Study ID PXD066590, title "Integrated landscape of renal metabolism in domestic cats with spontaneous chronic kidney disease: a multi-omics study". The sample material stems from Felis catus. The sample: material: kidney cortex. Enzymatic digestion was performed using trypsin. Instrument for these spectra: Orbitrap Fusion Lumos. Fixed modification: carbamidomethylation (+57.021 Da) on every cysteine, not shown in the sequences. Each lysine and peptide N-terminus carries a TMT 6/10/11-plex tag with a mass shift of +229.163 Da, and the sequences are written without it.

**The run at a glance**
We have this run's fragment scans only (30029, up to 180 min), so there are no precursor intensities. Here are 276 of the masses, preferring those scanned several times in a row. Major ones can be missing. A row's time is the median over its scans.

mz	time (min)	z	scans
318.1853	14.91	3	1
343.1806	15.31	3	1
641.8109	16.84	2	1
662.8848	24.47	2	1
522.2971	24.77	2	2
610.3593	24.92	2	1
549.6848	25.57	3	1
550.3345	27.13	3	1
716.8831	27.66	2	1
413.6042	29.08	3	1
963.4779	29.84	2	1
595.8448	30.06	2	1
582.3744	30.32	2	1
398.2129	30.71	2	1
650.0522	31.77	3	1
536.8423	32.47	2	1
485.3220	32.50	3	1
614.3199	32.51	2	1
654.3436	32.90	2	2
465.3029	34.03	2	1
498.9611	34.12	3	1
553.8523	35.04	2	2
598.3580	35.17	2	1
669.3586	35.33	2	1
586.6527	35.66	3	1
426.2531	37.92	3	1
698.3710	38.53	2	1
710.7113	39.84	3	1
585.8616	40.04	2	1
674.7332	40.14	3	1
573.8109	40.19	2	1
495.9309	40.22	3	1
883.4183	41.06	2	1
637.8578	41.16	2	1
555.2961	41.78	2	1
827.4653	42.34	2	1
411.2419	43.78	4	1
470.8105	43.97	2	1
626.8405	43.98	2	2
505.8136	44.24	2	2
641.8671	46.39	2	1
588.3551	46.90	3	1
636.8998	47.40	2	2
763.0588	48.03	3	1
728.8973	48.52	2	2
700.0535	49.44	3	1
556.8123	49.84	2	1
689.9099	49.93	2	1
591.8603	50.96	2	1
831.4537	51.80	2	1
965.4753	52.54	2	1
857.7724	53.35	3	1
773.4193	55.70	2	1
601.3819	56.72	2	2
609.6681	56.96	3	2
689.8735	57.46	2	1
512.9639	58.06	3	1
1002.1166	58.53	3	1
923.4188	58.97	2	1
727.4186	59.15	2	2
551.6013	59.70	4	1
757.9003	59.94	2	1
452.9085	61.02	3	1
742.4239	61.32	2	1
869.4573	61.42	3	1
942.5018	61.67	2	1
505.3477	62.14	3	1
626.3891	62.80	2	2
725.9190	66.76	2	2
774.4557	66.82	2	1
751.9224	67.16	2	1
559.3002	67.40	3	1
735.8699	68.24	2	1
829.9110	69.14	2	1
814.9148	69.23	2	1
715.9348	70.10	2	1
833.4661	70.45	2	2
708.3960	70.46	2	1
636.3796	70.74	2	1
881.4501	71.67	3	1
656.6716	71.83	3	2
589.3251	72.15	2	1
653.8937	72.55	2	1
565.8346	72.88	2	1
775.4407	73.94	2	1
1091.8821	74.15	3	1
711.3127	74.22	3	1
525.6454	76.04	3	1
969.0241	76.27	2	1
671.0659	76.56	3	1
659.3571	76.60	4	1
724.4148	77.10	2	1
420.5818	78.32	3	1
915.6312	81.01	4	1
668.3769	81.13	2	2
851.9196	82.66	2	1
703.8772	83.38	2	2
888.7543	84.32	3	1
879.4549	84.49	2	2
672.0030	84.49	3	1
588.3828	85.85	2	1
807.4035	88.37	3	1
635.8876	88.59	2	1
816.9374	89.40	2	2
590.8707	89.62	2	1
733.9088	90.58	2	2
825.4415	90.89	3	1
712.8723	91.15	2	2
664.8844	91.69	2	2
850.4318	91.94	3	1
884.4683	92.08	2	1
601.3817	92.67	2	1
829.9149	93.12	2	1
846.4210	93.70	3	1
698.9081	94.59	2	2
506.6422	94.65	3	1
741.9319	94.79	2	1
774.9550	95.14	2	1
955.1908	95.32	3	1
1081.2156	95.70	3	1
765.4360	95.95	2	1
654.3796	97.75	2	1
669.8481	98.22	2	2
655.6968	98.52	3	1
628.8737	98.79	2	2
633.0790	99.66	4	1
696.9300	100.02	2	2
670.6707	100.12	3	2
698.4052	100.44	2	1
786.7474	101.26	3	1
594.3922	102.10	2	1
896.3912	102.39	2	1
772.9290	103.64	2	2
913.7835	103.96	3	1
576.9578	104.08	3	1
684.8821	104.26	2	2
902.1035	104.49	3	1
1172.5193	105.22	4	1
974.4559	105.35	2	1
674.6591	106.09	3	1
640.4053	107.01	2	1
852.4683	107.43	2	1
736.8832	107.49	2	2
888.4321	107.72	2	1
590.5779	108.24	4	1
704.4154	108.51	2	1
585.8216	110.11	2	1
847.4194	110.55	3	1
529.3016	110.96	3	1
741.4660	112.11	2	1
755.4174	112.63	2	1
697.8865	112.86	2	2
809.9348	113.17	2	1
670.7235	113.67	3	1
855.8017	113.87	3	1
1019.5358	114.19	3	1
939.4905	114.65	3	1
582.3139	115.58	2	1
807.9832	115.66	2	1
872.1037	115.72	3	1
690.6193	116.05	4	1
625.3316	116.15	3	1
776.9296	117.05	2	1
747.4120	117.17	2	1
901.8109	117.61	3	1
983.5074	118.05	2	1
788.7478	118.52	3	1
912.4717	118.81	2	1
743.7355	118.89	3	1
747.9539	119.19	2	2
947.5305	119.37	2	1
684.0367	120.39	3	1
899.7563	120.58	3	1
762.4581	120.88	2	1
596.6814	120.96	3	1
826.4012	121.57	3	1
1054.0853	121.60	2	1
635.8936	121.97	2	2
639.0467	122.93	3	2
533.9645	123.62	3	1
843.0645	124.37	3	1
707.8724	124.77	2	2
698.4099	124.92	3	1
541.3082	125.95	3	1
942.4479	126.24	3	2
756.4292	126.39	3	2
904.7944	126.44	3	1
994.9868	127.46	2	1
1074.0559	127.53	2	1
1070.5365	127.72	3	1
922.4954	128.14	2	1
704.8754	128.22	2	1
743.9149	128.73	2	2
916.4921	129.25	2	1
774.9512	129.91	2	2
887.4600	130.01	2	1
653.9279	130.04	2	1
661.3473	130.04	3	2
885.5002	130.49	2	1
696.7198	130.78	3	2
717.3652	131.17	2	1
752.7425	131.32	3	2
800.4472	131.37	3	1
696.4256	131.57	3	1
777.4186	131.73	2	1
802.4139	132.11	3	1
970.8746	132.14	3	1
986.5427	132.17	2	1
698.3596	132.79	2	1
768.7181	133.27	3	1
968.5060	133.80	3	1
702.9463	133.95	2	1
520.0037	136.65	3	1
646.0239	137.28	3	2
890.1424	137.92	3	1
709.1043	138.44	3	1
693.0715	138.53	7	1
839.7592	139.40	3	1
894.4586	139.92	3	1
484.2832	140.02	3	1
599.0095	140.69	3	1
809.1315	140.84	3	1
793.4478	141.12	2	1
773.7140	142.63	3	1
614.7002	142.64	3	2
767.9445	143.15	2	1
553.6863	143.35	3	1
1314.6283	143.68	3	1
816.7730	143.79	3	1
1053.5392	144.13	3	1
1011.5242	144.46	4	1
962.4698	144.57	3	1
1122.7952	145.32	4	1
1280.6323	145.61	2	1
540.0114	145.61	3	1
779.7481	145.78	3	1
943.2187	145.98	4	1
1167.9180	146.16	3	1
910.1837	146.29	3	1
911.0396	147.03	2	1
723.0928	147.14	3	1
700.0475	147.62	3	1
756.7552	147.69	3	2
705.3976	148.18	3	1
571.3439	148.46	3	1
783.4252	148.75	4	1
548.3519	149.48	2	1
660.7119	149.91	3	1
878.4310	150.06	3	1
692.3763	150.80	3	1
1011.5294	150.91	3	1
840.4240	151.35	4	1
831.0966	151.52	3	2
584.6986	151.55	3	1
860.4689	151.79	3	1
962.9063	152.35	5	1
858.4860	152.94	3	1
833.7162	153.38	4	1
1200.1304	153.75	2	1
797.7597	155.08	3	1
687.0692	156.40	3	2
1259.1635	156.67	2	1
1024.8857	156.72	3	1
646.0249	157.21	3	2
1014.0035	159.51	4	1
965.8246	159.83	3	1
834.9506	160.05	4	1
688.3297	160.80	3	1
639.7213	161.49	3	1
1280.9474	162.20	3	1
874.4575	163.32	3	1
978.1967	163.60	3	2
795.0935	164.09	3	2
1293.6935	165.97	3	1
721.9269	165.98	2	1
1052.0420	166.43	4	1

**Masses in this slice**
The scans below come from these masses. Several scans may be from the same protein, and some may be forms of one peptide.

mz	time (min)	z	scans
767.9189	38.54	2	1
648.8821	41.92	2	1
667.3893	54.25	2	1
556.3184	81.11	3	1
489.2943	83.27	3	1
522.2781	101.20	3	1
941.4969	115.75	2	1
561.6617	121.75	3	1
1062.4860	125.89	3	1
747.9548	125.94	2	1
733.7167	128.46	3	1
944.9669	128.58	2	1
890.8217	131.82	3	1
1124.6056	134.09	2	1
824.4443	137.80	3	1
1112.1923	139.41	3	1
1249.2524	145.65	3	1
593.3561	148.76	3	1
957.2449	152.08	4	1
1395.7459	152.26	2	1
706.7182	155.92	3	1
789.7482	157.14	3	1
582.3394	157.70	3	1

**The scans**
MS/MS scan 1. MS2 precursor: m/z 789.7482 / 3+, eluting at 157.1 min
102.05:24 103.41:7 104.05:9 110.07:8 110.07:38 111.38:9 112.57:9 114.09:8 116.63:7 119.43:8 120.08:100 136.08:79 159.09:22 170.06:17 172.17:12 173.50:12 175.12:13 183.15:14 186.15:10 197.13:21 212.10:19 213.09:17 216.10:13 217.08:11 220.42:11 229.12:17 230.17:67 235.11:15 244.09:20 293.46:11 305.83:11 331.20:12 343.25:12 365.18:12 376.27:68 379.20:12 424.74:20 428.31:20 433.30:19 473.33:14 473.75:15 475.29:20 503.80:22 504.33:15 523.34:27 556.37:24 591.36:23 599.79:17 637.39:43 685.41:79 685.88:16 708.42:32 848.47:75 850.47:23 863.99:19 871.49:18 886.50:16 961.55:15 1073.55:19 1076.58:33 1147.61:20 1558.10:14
Top candidate: VVQEYIDAFSDYANFK (very strong)
Source protein: Receptor-type tyrosine-protein phosphatase alpha (PTPRA, A0ABI7Y1Q9)
Explained peaks:
m/z 376.27: y1
m/z 523.34: y2
m/z 637.39: y3
m/z 708.42: y4
m/z 871.49: y5
m/z 1073.55: y7
m/z 428.31: b2
m/z 556.37: b3
m/z 685.41: b4
m/z 848.47: b5
m/z 961.55: b6
m/z 1076.58: b7
m/z 1147.61: b8
m/z 229.12: internal ID
m/z 235.11: internal FS
m/z 102.05: imm. E
m/z 120.08: imm. F
m/z 136.08: imm. Y
m/z 230.17: intact tag

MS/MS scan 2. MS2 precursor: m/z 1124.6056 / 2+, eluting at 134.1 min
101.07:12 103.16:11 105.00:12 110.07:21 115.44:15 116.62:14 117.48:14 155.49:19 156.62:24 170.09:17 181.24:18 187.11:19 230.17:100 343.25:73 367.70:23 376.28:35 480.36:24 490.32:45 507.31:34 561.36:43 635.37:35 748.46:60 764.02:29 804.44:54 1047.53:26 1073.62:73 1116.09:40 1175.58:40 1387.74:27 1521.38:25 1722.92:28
Top candidate: IFAQDGEGQPIDIQMK (very strong)
Source protein: Calponin-homology (CH) domain-containing protein (FLNB, A0ABI7YC43)
Explained peaks:
m/z 376.28: y1
m/z 507.31: y2
m/z 635.37: y3
m/z 748.46: y4
m/z 1073.62: y7
m/z 1387.74: y10
m/z 343.25: b1
m/z 490.32: b2
m/z 561.36: b3
m/z 804.44: b5
m/z 1047.53: b8
m/z 1175.58: b9
m/z 1116.09: p-NH3²⁺
m/z 230.17: intact tag

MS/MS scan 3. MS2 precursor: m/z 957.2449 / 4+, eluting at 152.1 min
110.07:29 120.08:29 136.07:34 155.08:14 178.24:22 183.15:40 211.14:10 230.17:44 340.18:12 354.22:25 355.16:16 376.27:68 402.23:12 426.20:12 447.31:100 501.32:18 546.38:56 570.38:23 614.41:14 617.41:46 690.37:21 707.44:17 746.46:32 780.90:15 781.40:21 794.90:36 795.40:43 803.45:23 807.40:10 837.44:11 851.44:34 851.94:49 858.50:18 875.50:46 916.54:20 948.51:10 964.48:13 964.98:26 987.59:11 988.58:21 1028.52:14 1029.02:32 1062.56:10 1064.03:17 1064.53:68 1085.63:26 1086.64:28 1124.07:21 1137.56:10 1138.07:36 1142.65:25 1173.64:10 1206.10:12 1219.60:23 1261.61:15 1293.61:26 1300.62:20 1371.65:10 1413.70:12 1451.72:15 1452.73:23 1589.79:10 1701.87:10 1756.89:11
Top candidate: no confident match

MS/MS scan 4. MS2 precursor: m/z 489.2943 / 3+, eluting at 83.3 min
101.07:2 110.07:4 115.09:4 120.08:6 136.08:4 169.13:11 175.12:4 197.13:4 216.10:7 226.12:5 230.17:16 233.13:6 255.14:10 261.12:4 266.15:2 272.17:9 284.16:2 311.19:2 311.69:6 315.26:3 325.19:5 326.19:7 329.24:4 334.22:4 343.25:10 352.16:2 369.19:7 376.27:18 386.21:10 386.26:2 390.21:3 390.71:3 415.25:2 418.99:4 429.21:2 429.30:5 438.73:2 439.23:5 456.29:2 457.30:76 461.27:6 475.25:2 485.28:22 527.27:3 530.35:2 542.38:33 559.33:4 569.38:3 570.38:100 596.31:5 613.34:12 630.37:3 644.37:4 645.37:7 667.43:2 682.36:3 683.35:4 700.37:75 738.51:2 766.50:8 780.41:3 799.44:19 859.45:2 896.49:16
Top candidate: LNIPVSQVNPR (very strong)
Source protein: Sodium/potassium-transporting ATPase subunit alpha (ATP1A1, A0ABI8A2Q4)
Explained peaks:
m/z 175.12: y1
m/z 272.17: y2
m/z 386.21: y3
m/z 485.28: y4
m/z 613.34: y5
m/z 700.37: y6
m/z 799.44: y7
m/z 896.49: y8
m/z 343.25: b1
m/z 457.30: b2
m/z 570.38: b3
m/z 667.43: b4
m/z 766.50: b5
m/z 255.14: y2-NH3
m/z 369.19: y3-NH3
m/z 596.31: y5-NH3
m/z 682.36: y6-H2O
m/z 683.35: y6-NH3
m/z 315.26: a1
m/z 429.30: a2
m/z 542.38: a3
m/z 738.51: a5
m/z 169.13: internal PV-CO
m/z 197.13: internal PV
m/z 216.10: internal SQ
m/z 266.15: internal PVS-H2O
m/z 284.16: internal PVS
m/z 325.19: internal NIP
m/z 429.21: internal SQVN
m/z 101.07: imm. Q
m/z 230.17: intact tag

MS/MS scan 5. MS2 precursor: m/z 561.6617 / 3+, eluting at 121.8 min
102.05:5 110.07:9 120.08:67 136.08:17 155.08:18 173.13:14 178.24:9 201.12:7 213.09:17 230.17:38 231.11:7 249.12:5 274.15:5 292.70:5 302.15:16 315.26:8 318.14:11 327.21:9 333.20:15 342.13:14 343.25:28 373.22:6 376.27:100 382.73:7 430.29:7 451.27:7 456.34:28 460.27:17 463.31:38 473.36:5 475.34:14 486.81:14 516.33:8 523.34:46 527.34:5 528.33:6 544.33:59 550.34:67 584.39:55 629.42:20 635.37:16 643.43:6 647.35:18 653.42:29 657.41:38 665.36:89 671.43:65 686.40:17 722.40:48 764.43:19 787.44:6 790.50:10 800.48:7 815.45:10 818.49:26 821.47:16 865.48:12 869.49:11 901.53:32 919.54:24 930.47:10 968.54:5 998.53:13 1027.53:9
Top candidate: ILQSFTVDSSK (very strong)
Source protein: Calponin-homology (CH) domain-containing protein (FLNB, A0ABI7YC43)
Explained peaks:
m/z 376.27: y1
m/z 463.31: y2
m/z 550.34: y3
m/z 665.36: y4
m/z 764.43: y5
m/z 865.48: y6
m/z 343.25: b1
m/z 456.34: b2
m/z 584.39: b3
m/z 671.43: b4
m/z 818.49: b5
m/z 919.54: b6
m/z 647.35: y4-H2O
m/z 653.42: b4-H2O
m/z 800.48: b5-H2O
m/z 901.53: b6-H2O
m/z 315.26: a1
m/z 643.43: a4
m/z 790.50: a5
m/z 173.13: internal TV-CO
m/z 201.12: internal TV
m/z 231.11: internal FT-H2O
m/z 249.12: internal FT
m/z 120.08: imm. F
m/z 230.17: intact tag

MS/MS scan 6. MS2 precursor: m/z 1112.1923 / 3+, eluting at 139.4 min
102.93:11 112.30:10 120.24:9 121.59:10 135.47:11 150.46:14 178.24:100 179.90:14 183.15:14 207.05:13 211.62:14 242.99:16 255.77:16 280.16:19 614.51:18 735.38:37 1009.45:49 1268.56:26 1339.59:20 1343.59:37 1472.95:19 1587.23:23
Top candidate: QFANSCYQDPVTLQLACVCNPGYVGSR as its M+1 isotope (weak)
Source protein: Laminin subunit beta 1 (LAMB1, A0ABI7X5Y1), if the peptide is right
Explained peaks:
m/z 735.38: y7
m/z 1009.45: y9
m/z 1268.56: y11
m/z 1339.59: y12
m/z 1343.59: b9

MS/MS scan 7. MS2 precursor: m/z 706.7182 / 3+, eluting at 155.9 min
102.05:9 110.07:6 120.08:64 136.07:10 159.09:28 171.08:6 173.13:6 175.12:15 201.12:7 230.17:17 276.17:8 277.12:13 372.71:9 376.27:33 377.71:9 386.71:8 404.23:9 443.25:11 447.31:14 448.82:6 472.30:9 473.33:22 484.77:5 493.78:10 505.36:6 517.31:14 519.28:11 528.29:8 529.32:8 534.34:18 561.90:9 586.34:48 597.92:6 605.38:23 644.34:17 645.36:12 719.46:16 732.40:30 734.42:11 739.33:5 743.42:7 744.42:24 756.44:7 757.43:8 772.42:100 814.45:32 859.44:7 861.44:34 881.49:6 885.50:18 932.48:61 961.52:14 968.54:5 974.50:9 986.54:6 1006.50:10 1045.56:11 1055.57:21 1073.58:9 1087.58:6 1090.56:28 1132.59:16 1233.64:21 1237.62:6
Top candidate: LENWITSLAESQLQTR (very strong)
Source protein: Signal transducer and activator of transcription (STAT3, A0ABI7ZCK2)
Explained peaks:
m/z 175.12: y1
m/z 276.17: y2
m/z 404.23: y3
m/z 517.31: y4
m/z 645.36: y5
m/z 732.40: y6
m/z 861.44: y7
m/z 932.48: y8
m/z 1045.56: y9
m/z 1132.59: y10
m/z 1233.64: y11
m/z 472.30: b2
m/z 586.34: b3
m/z 772.42: b4
m/z 885.50: b5
m/z 986.54: b6
m/z 1073.58: b7
m/z 968.54: b6-H2O
m/z 1055.57: b7-H2O
m/z 744.42: a4
m/z 173.13: internal SL-CO
m/z 201.12: internal SL
m/z 102.05: imm. E
m/z 159.09: imm. W
m/z 230.17: intact tag

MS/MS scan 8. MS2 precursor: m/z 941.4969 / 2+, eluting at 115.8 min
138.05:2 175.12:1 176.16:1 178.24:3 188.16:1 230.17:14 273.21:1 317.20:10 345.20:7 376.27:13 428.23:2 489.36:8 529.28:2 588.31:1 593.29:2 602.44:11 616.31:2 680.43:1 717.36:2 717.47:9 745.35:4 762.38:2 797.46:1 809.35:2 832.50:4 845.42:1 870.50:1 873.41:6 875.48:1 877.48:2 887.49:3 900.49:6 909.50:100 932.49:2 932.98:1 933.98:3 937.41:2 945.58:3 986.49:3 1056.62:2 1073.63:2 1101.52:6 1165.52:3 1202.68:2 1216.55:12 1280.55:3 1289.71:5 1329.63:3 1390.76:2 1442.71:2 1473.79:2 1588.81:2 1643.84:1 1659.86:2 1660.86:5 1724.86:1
Top candidate: DM[+15.9949]TSEQLDDILK (very strong)
Source protein: Sodium/potassium-transporting ATPase subunit alpha (ATP1A1, A0ABI8A2Q4)
Explained peaks:
m/z 376.27: y1
m/z 489.36: y2
m/z 602.44: y3
m/z 717.47: y4
m/z 832.50: y5
m/z 945.58: y6
m/z 1073.63: y7
m/z 1202.68: y8
m/z 1289.71: y9
m/z 1390.76: y10
m/z 345.20: b1
m/z 809.35: b5
m/z 937.41: b6
m/z 1165.52: b8
m/z 1280.55: b9
m/z 1056.62: y7-NH3
m/z 1473.79: y11-CH4SO
m/z 428.23: b2-CH4SO
m/z 529.28: b3-CH4SO
m/z 616.31: b4-CH4SO
m/z 745.35: b5-CH4SO
m/z 873.41: b6-CH4SO
m/z 986.49: b7-CH4SO
m/z 1101.52: b8-CH4SO
m/z 1216.55: b9-CH4SO
m/z 1329.63: b10-CH4SO
m/z 1442.71: b11-CH4SO
m/z 317.20: a1
m/z 909.50: p-CH4SO²⁺
m/z 932.49: p-H2O²⁺
m/z 932.98: p-NH3²⁺
m/z 230.17: intact tag

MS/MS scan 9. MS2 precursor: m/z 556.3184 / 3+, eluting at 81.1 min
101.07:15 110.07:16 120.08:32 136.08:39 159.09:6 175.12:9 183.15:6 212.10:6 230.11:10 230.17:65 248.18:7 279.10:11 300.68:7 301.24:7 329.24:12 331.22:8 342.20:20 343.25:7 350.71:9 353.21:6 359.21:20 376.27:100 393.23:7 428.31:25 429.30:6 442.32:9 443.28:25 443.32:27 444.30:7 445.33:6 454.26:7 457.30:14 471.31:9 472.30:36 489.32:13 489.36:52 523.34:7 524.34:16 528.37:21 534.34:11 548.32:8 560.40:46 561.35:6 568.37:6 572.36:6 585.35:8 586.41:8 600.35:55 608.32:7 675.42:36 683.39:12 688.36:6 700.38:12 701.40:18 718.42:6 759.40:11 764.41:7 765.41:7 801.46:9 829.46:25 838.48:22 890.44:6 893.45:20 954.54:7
Top candidate: ELQTQYDALK (very strong)
Source protein: Myosin XVIIIA (MYO18A, A0ABI8AK07)
Explained peaks:
m/z 376.27: y1
m/z 489.36: y2
m/z 560.40: y3
m/z 675.42: y4
m/z 838.48: y5
m/z 359.21: b1
m/z 472.30: b2
m/z 600.35: b3
m/z 701.40: b4
m/z 829.46: b5
m/z 683.39: b4-H2O
m/z 331.22: a1
m/z 444.30: a2
m/z 572.36: a3
m/z 801.46: a5
m/z 212.10: internal QT-H2O
m/z 230.11: internal QT
m/z 279.10: internal YD
m/z 101.07: imm. Q
m/z 136.08: imm. Y
m/z 230.17: intact tag

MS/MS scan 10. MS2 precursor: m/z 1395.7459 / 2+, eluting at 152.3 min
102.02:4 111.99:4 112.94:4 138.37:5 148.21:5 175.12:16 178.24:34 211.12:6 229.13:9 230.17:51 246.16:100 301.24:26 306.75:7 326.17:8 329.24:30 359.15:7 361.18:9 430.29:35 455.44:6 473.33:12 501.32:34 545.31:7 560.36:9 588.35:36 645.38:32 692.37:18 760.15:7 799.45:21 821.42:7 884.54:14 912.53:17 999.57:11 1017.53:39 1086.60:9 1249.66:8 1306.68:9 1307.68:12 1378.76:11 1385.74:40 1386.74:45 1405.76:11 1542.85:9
Top candidate: VTASGPGLSSYGVPASLPVEFAIDAR (very strong)
Source protein: Calponin-homology (CH) domain-containing protein (FLNB, A0ABI7YC43)
Explained peaks:
m/z 175.12: y1
m/z 246.16: y2
m/z 361.18: y3
m/z 692.37: y6
m/z 821.42: y7
m/z 1017.53: y9
m/z 1385.74: y13
m/z 329.24: b1
m/z 430.29: b2
m/z 501.32: b3
m/z 588.35: b4
m/z 645.38: b5
m/z 799.45: b7
m/z 912.53: b8
m/z 999.57: b9
m/z 1086.60: b10
m/z 1249.66: b11
m/z 1306.68: b12
m/z 1405.76: b13
m/z 229.13: y2-NH3
m/z 301.24: a1
m/z 473.33: a3
m/z 560.36: a4
m/z 884.54: a8
m/z 1386.74: p-H2O²⁺
m/z 326.17: internal PVE
m/z 230.17: intact tag
m/z 1307.68: b12 isotope

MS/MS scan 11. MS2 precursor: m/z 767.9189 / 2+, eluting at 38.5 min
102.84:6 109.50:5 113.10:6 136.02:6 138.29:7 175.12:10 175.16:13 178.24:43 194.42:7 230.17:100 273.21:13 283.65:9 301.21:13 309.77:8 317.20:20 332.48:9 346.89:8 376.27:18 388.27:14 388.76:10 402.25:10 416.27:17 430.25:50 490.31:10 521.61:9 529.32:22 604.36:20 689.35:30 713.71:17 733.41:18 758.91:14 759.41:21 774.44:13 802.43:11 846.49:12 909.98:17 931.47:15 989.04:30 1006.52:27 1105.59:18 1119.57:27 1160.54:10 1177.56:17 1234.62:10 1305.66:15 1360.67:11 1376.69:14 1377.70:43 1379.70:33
Top candidate: AEVCIENNK (very strong)
Source protein: Calponin-homology (CH) domain-containing protein (FLNB, A0ABI7YC43)
Explained peaks:
m/z 376.27: y1
m/z 490.31: y2
m/z 604.36: y3
m/z 733.41: y4
m/z 846.49: y5
m/z 1006.52: y6
m/z 1105.59: y7
m/z 1234.62: y8
m/z 301.21: b1
m/z 430.25: b2
m/z 529.32: b3
m/z 689.35: b4
m/z 802.43: b5
m/z 931.47: b6
m/z 273.21: a1
m/z 402.25: a2
m/z 774.44: a5
m/z 758.91: p-H2O²⁺
m/z 759.41: p-NH3²⁺
m/z 230.17: intact tag

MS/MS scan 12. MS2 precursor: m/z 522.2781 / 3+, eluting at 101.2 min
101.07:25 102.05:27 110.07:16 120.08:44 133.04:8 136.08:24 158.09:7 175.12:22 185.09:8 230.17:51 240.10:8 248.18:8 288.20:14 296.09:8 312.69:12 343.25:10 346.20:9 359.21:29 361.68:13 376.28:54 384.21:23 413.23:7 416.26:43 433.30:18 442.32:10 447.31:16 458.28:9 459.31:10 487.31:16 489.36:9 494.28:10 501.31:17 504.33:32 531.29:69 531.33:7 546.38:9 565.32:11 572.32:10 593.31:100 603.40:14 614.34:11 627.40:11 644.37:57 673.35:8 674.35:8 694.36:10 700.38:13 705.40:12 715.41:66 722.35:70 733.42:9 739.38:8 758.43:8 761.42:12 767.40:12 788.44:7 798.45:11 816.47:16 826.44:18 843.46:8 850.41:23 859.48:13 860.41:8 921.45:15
Top candidate: EYAEQALDQLR (very strong)
Source protein: Acyl-coenzyme A amino acid N-acyltransferase 2-like (MRPL50, A0ABI7WL16)
Explained peaks:
m/z 175.12: y1
m/z 288.20: y2
m/z 416.26: y3
m/z 531.29: y4
m/z 644.37: y5
m/z 715.41: y6
m/z 843.46: y7
m/z 359.21: b1
m/z 593.31: b3
m/z 722.35: b4
m/z 850.41: b5
m/z 921.45: b6
m/z 158.09: y1-NH3
m/z 826.44: y7-NH3
m/z 413.23: y7-H2O²⁺
m/z 494.28: a2
m/z 565.32: a3
m/z 694.36: a4
m/z 101.07: imm. Q
m/z 102.05: imm. E
m/z 136.08: imm. Y
m/z 230.17: intact tag

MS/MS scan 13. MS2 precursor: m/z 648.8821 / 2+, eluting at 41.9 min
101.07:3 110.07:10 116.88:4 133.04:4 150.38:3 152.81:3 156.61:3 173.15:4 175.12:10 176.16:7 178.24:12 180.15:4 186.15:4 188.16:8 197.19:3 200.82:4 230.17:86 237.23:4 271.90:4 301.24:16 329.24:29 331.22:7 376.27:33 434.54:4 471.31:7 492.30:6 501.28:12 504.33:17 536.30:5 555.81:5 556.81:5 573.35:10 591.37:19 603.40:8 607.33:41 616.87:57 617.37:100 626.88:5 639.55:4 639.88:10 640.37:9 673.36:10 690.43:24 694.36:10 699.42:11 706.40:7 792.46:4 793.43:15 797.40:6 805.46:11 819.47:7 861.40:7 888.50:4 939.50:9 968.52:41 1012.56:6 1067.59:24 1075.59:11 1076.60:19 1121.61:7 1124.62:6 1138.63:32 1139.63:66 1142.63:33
Top candidate: VYDVSQK (very strong)
Source protein: Ceramide-1-phosphate transfer protein (CPTP, A0ABI8AKI2)
Explained peaks:
m/z 376.27: y1
m/z 504.33: y2
m/z 591.37: y3
m/z 690.43: y4
m/z 805.46: y5
m/z 968.52: y6
m/z 329.24: b1
m/z 492.30: b2
m/z 607.33: b3
m/z 706.40: b4
m/z 793.43: b5
m/z 573.35: y3-H2O
m/z 301.24: a1
m/z 639.88: p-H2O²⁺
m/z 640.37: p-NH3²⁺
m/z 101.07: imm. Q
m/z 230.17: intact tag

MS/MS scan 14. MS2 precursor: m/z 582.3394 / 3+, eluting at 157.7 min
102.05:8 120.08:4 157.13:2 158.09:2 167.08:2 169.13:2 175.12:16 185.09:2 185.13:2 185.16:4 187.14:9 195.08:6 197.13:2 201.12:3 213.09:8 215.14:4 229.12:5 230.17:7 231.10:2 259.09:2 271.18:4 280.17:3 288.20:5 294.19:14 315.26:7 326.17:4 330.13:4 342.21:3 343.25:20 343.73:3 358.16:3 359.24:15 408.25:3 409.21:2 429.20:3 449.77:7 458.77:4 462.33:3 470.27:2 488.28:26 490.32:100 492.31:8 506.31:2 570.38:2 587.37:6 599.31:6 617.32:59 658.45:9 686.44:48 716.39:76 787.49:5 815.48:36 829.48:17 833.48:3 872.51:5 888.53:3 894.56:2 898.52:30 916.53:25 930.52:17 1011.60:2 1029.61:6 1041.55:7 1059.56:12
Top candidate: IFPVETLVEEAIR (very strong)
Source protein: Enoyl-CoA hydratase, mitochondrial (A0ABI7X9J1)
Explained peaks:
m/z 175.12: y1
m/z 288.20: y2
m/z 359.24: y3
m/z 488.28: y4
m/z 617.32: y5
m/z 716.39: y6
m/z 829.48: y7
m/z 930.52: y8
m/z 1059.56: y9
m/z 343.25: b1
m/z 490.32: b2
m/z 587.37: b3
m/z 686.44: b4
m/z 815.48: b5
m/z 916.53: b6
m/z 1029.61: b7
m/z 158.09: y1-NH3
m/z 271.18: y2-NH3
m/z 342.21: y3-NH3
m/z 470.27: y4-H2O
m/z 599.31: y5-H2O
m/z 1041.55: y9-H2O
m/z 898.52: b6-H2O
m/z 1011.60: b7-H2O
m/z 315.26: a1
m/z 462.33: a2
m/z 658.45: a4
m/z 787.49: a5
m/z 888.53: a6
m/z 157.13: internal AI-CO
m/z 169.13: internal PV-CO
m/z 185.13: internal AI
m/z 187.14: internal TL-CO
m/z 197.13: internal PV
m/z 201.12: internal VE-CO
m/z 213.09: internal ET-H2O
m/z 215.14: internal TL
m/z 229.12: internal VE
m/z 231.10: internal ET
m/z 259.09: internal EE
m/z 326.17: internal PVE
m/z 330.13: internal EEA
m/z 358.16: internal VEE
m/z 429.20: internal VEEA
m/z 102.05: imm. E
m/z 120.08: imm. F
m/z 230.17: intact tag

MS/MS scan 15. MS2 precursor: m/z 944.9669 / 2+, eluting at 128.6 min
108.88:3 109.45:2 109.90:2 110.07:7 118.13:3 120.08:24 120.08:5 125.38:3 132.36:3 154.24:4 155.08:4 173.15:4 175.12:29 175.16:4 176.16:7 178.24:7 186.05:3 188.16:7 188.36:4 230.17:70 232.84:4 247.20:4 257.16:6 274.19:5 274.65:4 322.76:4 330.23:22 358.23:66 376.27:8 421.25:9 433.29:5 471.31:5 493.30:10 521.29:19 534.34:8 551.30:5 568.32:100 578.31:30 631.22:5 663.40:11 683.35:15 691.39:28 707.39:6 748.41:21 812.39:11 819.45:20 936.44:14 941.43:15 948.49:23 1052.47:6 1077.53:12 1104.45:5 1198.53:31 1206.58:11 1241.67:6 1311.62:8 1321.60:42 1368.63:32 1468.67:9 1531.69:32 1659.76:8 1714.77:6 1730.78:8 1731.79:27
Top candidate: QYGLGAEEEDFFVR (very strong)
Source protein: Peroxisomal biogenesis factor 11 gamma (PEX11G, A0ABI8AIG0)
Explained peaks:
m/z 175.12: y1
m/z 274.19: y2
m/z 421.25: y3
m/z 568.32: y4
m/z 683.35: y5
m/z 812.39: y6
m/z 941.43: y7
m/z 1198.53: y10
m/z 1311.62: y11
m/z 1368.63: y12
m/z 1531.69: y13
m/z 358.23: b1
m/z 521.29: b2
m/z 578.31: b3
m/z 691.39: b4
m/z 748.41: b5
m/z 819.45: b6
m/z 948.49: b7
m/z 1077.53: b8
m/z 1206.58: b9
m/z 1321.60: b10
m/z 1468.67: b11
m/z 257.16: y2-NH3
m/z 551.30: y4-NH3
m/z 1052.47: y8-H2O
m/z 330.23: a1
m/z 493.30: a2
m/z 663.40: a4
m/z 936.44: p-NH3²⁺
m/z 120.08: imm. F
m/z 230.17: intact tag

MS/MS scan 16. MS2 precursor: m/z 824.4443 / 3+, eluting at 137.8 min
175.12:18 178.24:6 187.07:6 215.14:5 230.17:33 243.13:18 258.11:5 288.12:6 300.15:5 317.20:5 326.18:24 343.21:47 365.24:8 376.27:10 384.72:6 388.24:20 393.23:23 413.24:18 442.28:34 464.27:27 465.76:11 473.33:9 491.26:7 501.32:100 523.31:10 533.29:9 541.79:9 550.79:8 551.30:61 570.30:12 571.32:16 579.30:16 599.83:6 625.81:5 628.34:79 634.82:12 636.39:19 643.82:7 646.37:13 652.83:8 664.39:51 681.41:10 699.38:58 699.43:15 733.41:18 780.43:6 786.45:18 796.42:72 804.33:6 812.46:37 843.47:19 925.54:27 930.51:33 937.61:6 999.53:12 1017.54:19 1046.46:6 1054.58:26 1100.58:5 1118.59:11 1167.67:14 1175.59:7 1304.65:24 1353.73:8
Top candidate: SALPTSGSSTGELELLAGEVPAR (very strong)
Source protein: ENTH domain-containing protein (EPN1, A0ABI7ZUU4)
Explained peaks:
m/z 175.12: y1
m/z 343.21: y3
m/z 442.28: y4
m/z 571.32: y5
m/z 628.34: y6
m/z 699.38: y7
m/z 812.46: y8
m/z 925.54: y9
m/z 1054.58: y10
m/z 1167.67: y11
m/z 1353.73: y13
m/z 317.20: b1
m/z 388.24: b2
m/z 501.32: b3
m/z 699.43: b5
m/z 786.45: b6
m/z 843.47: b7
m/z 930.51: b8
m/z 1017.54: b9
m/z 1118.59: b10
m/z 1304.65: b12
m/z 326.18: y3-NH3
m/z 681.41: b5-H2O
m/z 999.53: b9-H2O
m/z 1100.58: b10-H2O
m/z 473.33: a3
m/z 187.07: internal GE
m/z 215.14: internal EL-CO
m/z 243.13: internal EL
m/z 258.11: internal AGE
m/z 288.12: internal TGE
m/z 300.15: internal GEL
m/z 230.17: intact tag

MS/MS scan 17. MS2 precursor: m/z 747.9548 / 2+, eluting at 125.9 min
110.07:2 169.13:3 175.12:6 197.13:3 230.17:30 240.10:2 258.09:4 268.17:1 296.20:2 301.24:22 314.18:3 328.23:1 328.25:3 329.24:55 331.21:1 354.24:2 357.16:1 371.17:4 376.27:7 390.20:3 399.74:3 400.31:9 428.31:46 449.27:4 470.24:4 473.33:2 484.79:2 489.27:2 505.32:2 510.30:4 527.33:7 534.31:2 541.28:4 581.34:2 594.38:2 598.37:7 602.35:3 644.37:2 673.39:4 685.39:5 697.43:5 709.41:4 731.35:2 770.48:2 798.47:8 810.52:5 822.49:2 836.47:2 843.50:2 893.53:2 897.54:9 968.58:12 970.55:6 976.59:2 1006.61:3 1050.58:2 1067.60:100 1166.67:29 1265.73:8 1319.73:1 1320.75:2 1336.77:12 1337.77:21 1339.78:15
Top candidate: VVPCLVAPVVGR (very strong)
Source protein: Calponin-homology (CH) domain-containing protein (FLNB, A0ABI7YC43)
Explained peaks:
m/z 175.12: y1
m/z 331.21: y3
m/z 527.33: y5
m/z 598.37: y6
m/z 697.43: y7
m/z 810.52: y8
m/z 970.55: y9
m/z 1067.60: y10
m/z 534.31: y10²⁺
m/z 1166.67: y11
m/z 329.24: b1
m/z 428.31: b2
m/z 685.39: b4
m/z 798.47: b5
m/z 897.54: b6
m/z 968.58: b7
m/z 314.18: y3-NH3
m/z 510.30: y5-NH3
m/z 581.34: y6-NH3
m/z 1050.58: y10-NH3
m/z 301.24: a1
m/z 400.31: a2
m/z 770.48: a5
m/z 169.13: internal VP-CO
m/z 197.13: internal VP
m/z 258.09: internal PC
m/z 268.17: internal VAP
m/z 296.20: internal PVV
m/z 357.16: internal VPC
m/z 371.17: internal PCL
m/z 470.24: internal VPCL
m/z 541.28: internal PCLVA
m/z 230.17: intact tag

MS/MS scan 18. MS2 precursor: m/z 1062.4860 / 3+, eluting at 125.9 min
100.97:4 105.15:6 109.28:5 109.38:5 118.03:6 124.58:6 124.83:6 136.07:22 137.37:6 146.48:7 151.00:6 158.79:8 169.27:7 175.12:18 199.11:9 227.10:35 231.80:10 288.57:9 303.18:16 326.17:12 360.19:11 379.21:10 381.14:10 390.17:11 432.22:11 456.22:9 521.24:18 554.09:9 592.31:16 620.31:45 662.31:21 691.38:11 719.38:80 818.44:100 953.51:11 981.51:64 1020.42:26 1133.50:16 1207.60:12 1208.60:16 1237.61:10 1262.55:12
Top candidate: MCVVVYPEVEGGSGTEELNEDTEEQR (very strong)
Source protein: Large neutral amino acids transporter small subunit 2 (SLC7A8, A0ABI7YEF6)
Explained peaks:
m/z 175.12: y1
m/z 303.18: y2
m/z 432.22: y3
m/z 662.31: y5
m/z 1020.42: y8
m/z 1133.50: y9
m/z 1262.55: y10
m/z 521.24: b2
m/z 620.31: b3
m/z 719.38: b4
m/z 818.44: b5
m/z 981.51: b6
m/z 1207.60: b8
m/z 592.31: a3
m/z 691.38: a4
m/z 953.51: a6
m/z 199.11: internal PE-CO
m/z 227.10: internal PE
m/z 326.17: internal PEV
m/z 360.19: internal VYP
m/z 390.17: internal YPE
m/z 136.07: imm. Y
m/z 1208.60: b8 isotope

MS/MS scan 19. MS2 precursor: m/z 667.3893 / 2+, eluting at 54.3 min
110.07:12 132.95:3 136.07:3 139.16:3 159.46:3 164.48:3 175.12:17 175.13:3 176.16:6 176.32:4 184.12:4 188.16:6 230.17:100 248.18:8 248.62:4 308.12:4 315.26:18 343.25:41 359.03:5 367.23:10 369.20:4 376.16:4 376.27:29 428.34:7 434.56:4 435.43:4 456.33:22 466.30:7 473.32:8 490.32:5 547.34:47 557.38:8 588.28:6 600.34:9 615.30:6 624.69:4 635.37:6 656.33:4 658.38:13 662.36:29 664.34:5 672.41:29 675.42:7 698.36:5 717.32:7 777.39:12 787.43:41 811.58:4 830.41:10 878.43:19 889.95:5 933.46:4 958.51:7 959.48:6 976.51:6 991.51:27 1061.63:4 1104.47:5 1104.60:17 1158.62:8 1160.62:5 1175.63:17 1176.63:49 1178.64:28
Top candidate: LLTDDGNK (very strong)
Source protein: 26S proteasome non-ATPase regulatory subunit 2 (PSMD2, A0ABI7YNY0)
Explained peaks:
m/z 376.27: y1
m/z 490.32: y2
m/z 547.34: y3
m/z 662.36: y4
m/z 777.39: y5
m/z 878.43: y6
m/z 991.51: y7
m/z 343.25: b1
m/z 456.33: b2
m/z 557.38: b3
m/z 672.41: b4
m/z 787.43: b5
m/z 315.26: a1
m/z 428.34: a2
m/z 658.38: p-H2O²⁺
m/z 230.17: intact tag

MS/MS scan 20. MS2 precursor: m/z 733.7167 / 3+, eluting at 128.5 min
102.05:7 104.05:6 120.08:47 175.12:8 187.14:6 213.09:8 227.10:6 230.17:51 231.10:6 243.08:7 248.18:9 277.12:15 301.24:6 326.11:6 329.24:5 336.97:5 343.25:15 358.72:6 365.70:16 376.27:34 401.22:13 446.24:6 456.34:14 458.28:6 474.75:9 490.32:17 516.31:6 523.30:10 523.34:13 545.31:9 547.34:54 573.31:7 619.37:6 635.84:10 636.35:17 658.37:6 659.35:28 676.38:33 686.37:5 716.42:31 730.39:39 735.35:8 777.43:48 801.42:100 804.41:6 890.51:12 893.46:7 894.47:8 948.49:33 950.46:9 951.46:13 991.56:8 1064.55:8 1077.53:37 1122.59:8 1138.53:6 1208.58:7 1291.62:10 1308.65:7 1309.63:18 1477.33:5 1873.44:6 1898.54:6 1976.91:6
Top candidate: ESVNAAFEMTLTEGNK (very strong)
Source protein: Enoyl-CoA hydratase, mitochondrial (A0ABI7X9J1)
Explained peaks:
m/z 376.27: y1
m/z 490.32: y2
m/z 547.34: y3
m/z 676.38: y4
m/z 777.43: y5
m/z 890.51: y6
m/z 991.56: y7
m/z 1122.59: y8
m/z 446.24: b2
m/z 545.31: b3
m/z 659.35: b4
m/z 730.39: b5
m/z 801.42: b6
m/z 948.49: b7
m/z 1077.53: b8
m/z 1208.58: b9
m/z 1309.63: b10
m/z 658.37: y4-H2O
m/z 1291.62: b10-H2O
m/z 213.09: internal TE-H2O
m/z 231.10: internal TE
m/z 277.12: internal FE
m/z 102.05: imm. E
m/z 104.05: imm. M
m/z 120.08: imm. F
m/z 230.17: intact tag

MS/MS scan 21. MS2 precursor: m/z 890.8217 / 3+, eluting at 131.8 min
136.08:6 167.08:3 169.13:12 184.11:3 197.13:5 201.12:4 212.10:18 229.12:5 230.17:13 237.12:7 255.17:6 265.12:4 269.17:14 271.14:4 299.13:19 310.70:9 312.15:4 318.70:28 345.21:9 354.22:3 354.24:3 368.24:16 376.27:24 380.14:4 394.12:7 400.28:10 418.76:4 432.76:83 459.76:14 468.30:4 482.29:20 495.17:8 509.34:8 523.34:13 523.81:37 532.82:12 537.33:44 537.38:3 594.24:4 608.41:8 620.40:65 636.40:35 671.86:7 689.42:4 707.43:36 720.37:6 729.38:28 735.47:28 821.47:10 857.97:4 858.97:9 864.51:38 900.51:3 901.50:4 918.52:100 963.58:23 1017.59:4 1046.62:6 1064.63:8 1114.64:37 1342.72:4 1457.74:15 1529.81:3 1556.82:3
Top candidate: GLHVVEVTYDDVPVPNSPFK (very strong)
Source protein: Calponin-homology (CH) domain-containing protein (FLNB, A0ABI7YC43)
Explained peaks:
m/z 376.27: y1
m/z 523.34: y2
m/z 620.40: y3
m/z 310.70: y3²⁺
m/z 707.43: y4
m/z 354.22: y4²⁺
m/z 821.47: y5
m/z 918.52: y6
m/z 459.76: y6²⁺
m/z 1017.59: y7
m/z 1114.64: y8
m/z 400.28: b2
m/z 537.33: b3
m/z 269.17: b3²⁺
m/z 636.40: b4
m/z 318.70: b4²⁺
m/z 735.47: b5
m/z 368.24: b5²⁺
m/z 864.51: b6
m/z 432.76: b6²⁺
m/z 963.58: b7
m/z 482.29: b7²⁺
m/z 1064.63: b8
m/z 532.82: b8²⁺
m/z 1342.72: b10
m/z 671.86: b10²⁺
m/z 1457.74: b11
m/z 729.38: b11²⁺
m/z 1556.82: b12
m/z 689.42: y4-H2O
m/z 345.21: y4-H2O²⁺
m/z 900.51: y6-H2O
m/z 901.50: y6-NH3
m/z 1046.62: b8-H2O
m/z 523.81: b8-H2O²⁺
m/z 720.37: b11-H2O²⁺
m/z 509.34: a3
m/z 608.41: a4
m/z 169.13: internal VP-CO
m/z 184.11: internal PN-CO
m/z 197.13: internal VP
m/z 201.12: internal VT
m/z 212.10: internal PN
m/z 229.12: internal VE
m/z 237.12: internal TY-CO
m/z 265.12: internal TY
m/z 299.13: internal PNS
m/z 312.15: internal DVP
m/z 380.14: internal TYD
m/z 394.12: internal YDD
m/z 495.17: internal TYDD
m/z 136.08: imm. Y
m/z 230.17: intact tag

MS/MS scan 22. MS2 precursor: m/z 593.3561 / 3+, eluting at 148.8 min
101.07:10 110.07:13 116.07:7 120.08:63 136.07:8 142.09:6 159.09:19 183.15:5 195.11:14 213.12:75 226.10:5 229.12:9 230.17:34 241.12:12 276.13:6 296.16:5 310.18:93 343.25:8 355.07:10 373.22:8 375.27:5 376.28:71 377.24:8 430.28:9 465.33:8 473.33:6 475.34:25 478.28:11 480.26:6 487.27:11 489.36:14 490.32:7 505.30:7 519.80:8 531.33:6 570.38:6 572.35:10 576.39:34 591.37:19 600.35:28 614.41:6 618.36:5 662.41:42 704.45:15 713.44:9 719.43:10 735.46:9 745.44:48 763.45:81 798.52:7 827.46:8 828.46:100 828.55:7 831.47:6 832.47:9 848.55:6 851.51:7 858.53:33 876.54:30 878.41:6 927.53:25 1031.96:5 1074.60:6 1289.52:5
Top candidate: AEGILDVFQTVK (strong)
Source protein: Receptor-type tyrosine-protein phosphatase alpha (PTPRA, A0ABI7Y1Q9)
Explained peaks:
m/z 376.28: y1
m/z 475.34: y2
m/z 576.39: y3
m/z 704.45: y4
m/z 851.51: y5
m/z 487.27: b3
m/z 600.35: b4
m/z 713.44: b5
m/z 828.46: b6
m/z 927.53: b7
m/z 1074.60: b8
m/z 101.07: imm. Q
m/z 120.08: imm. F
m/z 230.17: intact tag
Probable co-eluting peptide: FTIATLPPP, 2+, precursor 593.36. Ions: y1 116.07, y2 213.12, y3 310.18, b2 478.28, b3 591.37, b4 662.41, b5 763.45, b6 876.54

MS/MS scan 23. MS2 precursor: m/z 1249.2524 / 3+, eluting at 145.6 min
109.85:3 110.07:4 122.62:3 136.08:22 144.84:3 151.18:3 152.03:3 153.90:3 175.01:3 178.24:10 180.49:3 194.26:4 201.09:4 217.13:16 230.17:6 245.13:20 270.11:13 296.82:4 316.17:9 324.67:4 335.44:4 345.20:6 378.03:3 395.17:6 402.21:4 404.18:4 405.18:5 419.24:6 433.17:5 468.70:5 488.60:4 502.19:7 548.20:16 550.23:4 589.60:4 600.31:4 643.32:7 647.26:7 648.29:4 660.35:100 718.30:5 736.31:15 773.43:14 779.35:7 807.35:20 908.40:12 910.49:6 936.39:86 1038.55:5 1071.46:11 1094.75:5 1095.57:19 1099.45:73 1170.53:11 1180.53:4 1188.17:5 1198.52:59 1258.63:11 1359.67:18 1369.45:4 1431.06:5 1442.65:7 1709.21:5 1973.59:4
Top candidate: DGSCSAEYVPFAPGDYDVNITYGGAHIPGSPFR (very strong)
Source protein: Calponin-homology (CH) domain-containing protein (FLNB, A0ABI7YC43)
Explained peaks:
m/z 419.24: y3
m/z 660.35: y6
m/z 773.43: y7
m/z 910.49: y8
m/z 1038.55: y10
m/z 1095.57: y11
m/z 1258.63: y12
m/z 1359.67: y13
m/z 345.20: b1
m/z 402.21: b2
m/z 736.31: b5
m/z 807.35: b6
m/z 936.39: b7
m/z 1099.45: b8
m/z 1198.52: b9
m/z 1442.65: b11
m/z 245.13: y4-NH3²⁺
m/z 643.32: y6-NH3
m/z 718.30: b5-H2O
m/z 779.35: a6
m/z 908.40: a7
m/z 1071.46: a8
m/z 1170.53: a9
m/z 201.09: internal AE
m/z 270.11: internal PGD
m/z 316.17: internal PFA
m/z 433.17: internal PGDY
m/z 548.20: internal PGDYD
m/z 647.26: internal PGDYDV
m/z 110.07: imm. H
m/z 136.08: imm. Y
m/z 230.17: intact tag

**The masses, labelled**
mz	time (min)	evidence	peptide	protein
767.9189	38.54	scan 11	AEVCIENNK	FLNB
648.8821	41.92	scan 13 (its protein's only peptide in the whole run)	VYDVSQK	CPTP (rests on one peptide)
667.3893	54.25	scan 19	LLTDDGNK	PSMD2
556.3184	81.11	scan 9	ELQTQYDALK	MYO18A
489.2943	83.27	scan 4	LNIPVSQVNPR	ATP1A1
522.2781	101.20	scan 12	EYAEQALDQLR	MRPL50
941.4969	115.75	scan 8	DM[+15.9949]TSEQLDDILK	ATP1A1
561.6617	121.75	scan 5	ILQSFTVDSSK	FLNB
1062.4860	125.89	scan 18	MCVVVYPEVEGGSGTEELNEDTEEQR	SLC7A8
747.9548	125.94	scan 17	VVPCLVAPVVGR	FLNB
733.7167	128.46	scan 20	ESVNAAFEMTLTEGNK	Enoyl-CoA hydratase, mitochondrial (A0ABI7X9J1)
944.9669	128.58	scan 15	QYGLGAEEEDFFVR	PEX11G
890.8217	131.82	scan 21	GLHVVEVTYDDVPVPNSPFK	FLNB
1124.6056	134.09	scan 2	IFAQDGEGQPIDIQMK	FLNB
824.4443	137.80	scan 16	SALPTSGSSTGELELLAGEVPAR	EPN1
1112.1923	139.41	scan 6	QFANSCYQDPVTLQLACVCNPGYVGSR as its M+1 isotope (uncertain)	LAMB1, if the peptide is right
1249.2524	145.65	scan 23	DGSCSAEYVPFAPGDYDVNITYGGAHIPGSPFR	FLNB
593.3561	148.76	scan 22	AEGILDVFQTVK	PTPRA
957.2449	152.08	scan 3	no label	-
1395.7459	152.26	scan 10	VTASGPGLSSYGVPASLPVEFAIDAR	FLNB
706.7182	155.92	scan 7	LENWITSLAESQLQTR	STAT3
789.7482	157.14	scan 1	VVQEYIDAFSDYANFK	PTPRA
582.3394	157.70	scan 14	IFPVETLVEEAIR	Enoyl-CoA hydratase, mitochondrial (A0ABI7X9J1)

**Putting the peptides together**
- Scans 1 and 22: 2 peptides of Receptor-type tyrosine-protein phosphatase alpha (PTPRA, A0ABI7Y1Q9). These scans cover residues 774-785 and 807-822 of its 822 residues.
- Scans 2, 5, 10, 11, 17, 21 and 23: 7 peptides of Calponin-homology (CH) domain-containing protein (FLNB, A0ABI7YC43). These scans cover residues 682-697, 988-999, 1178-1186, 1300-1319, 1380-1412, 1439-1449 and 1551-1576 of its 2633 residues.
- Scans 4 and 8: 2 peptides of Sodium/potassium-transporting ATPase subunit alpha (ATP1A1, A0ABI8A2Q4). These scans cover residues 678-688 and 702-713 of its 1075 residues.
- Scans 14 and 20: 2 peptides of Enoyl-CoA hydratase, mitochondrial (A0ABI7X9J1). These scans cover residues 436-448 and 466-481 of its 514 residues.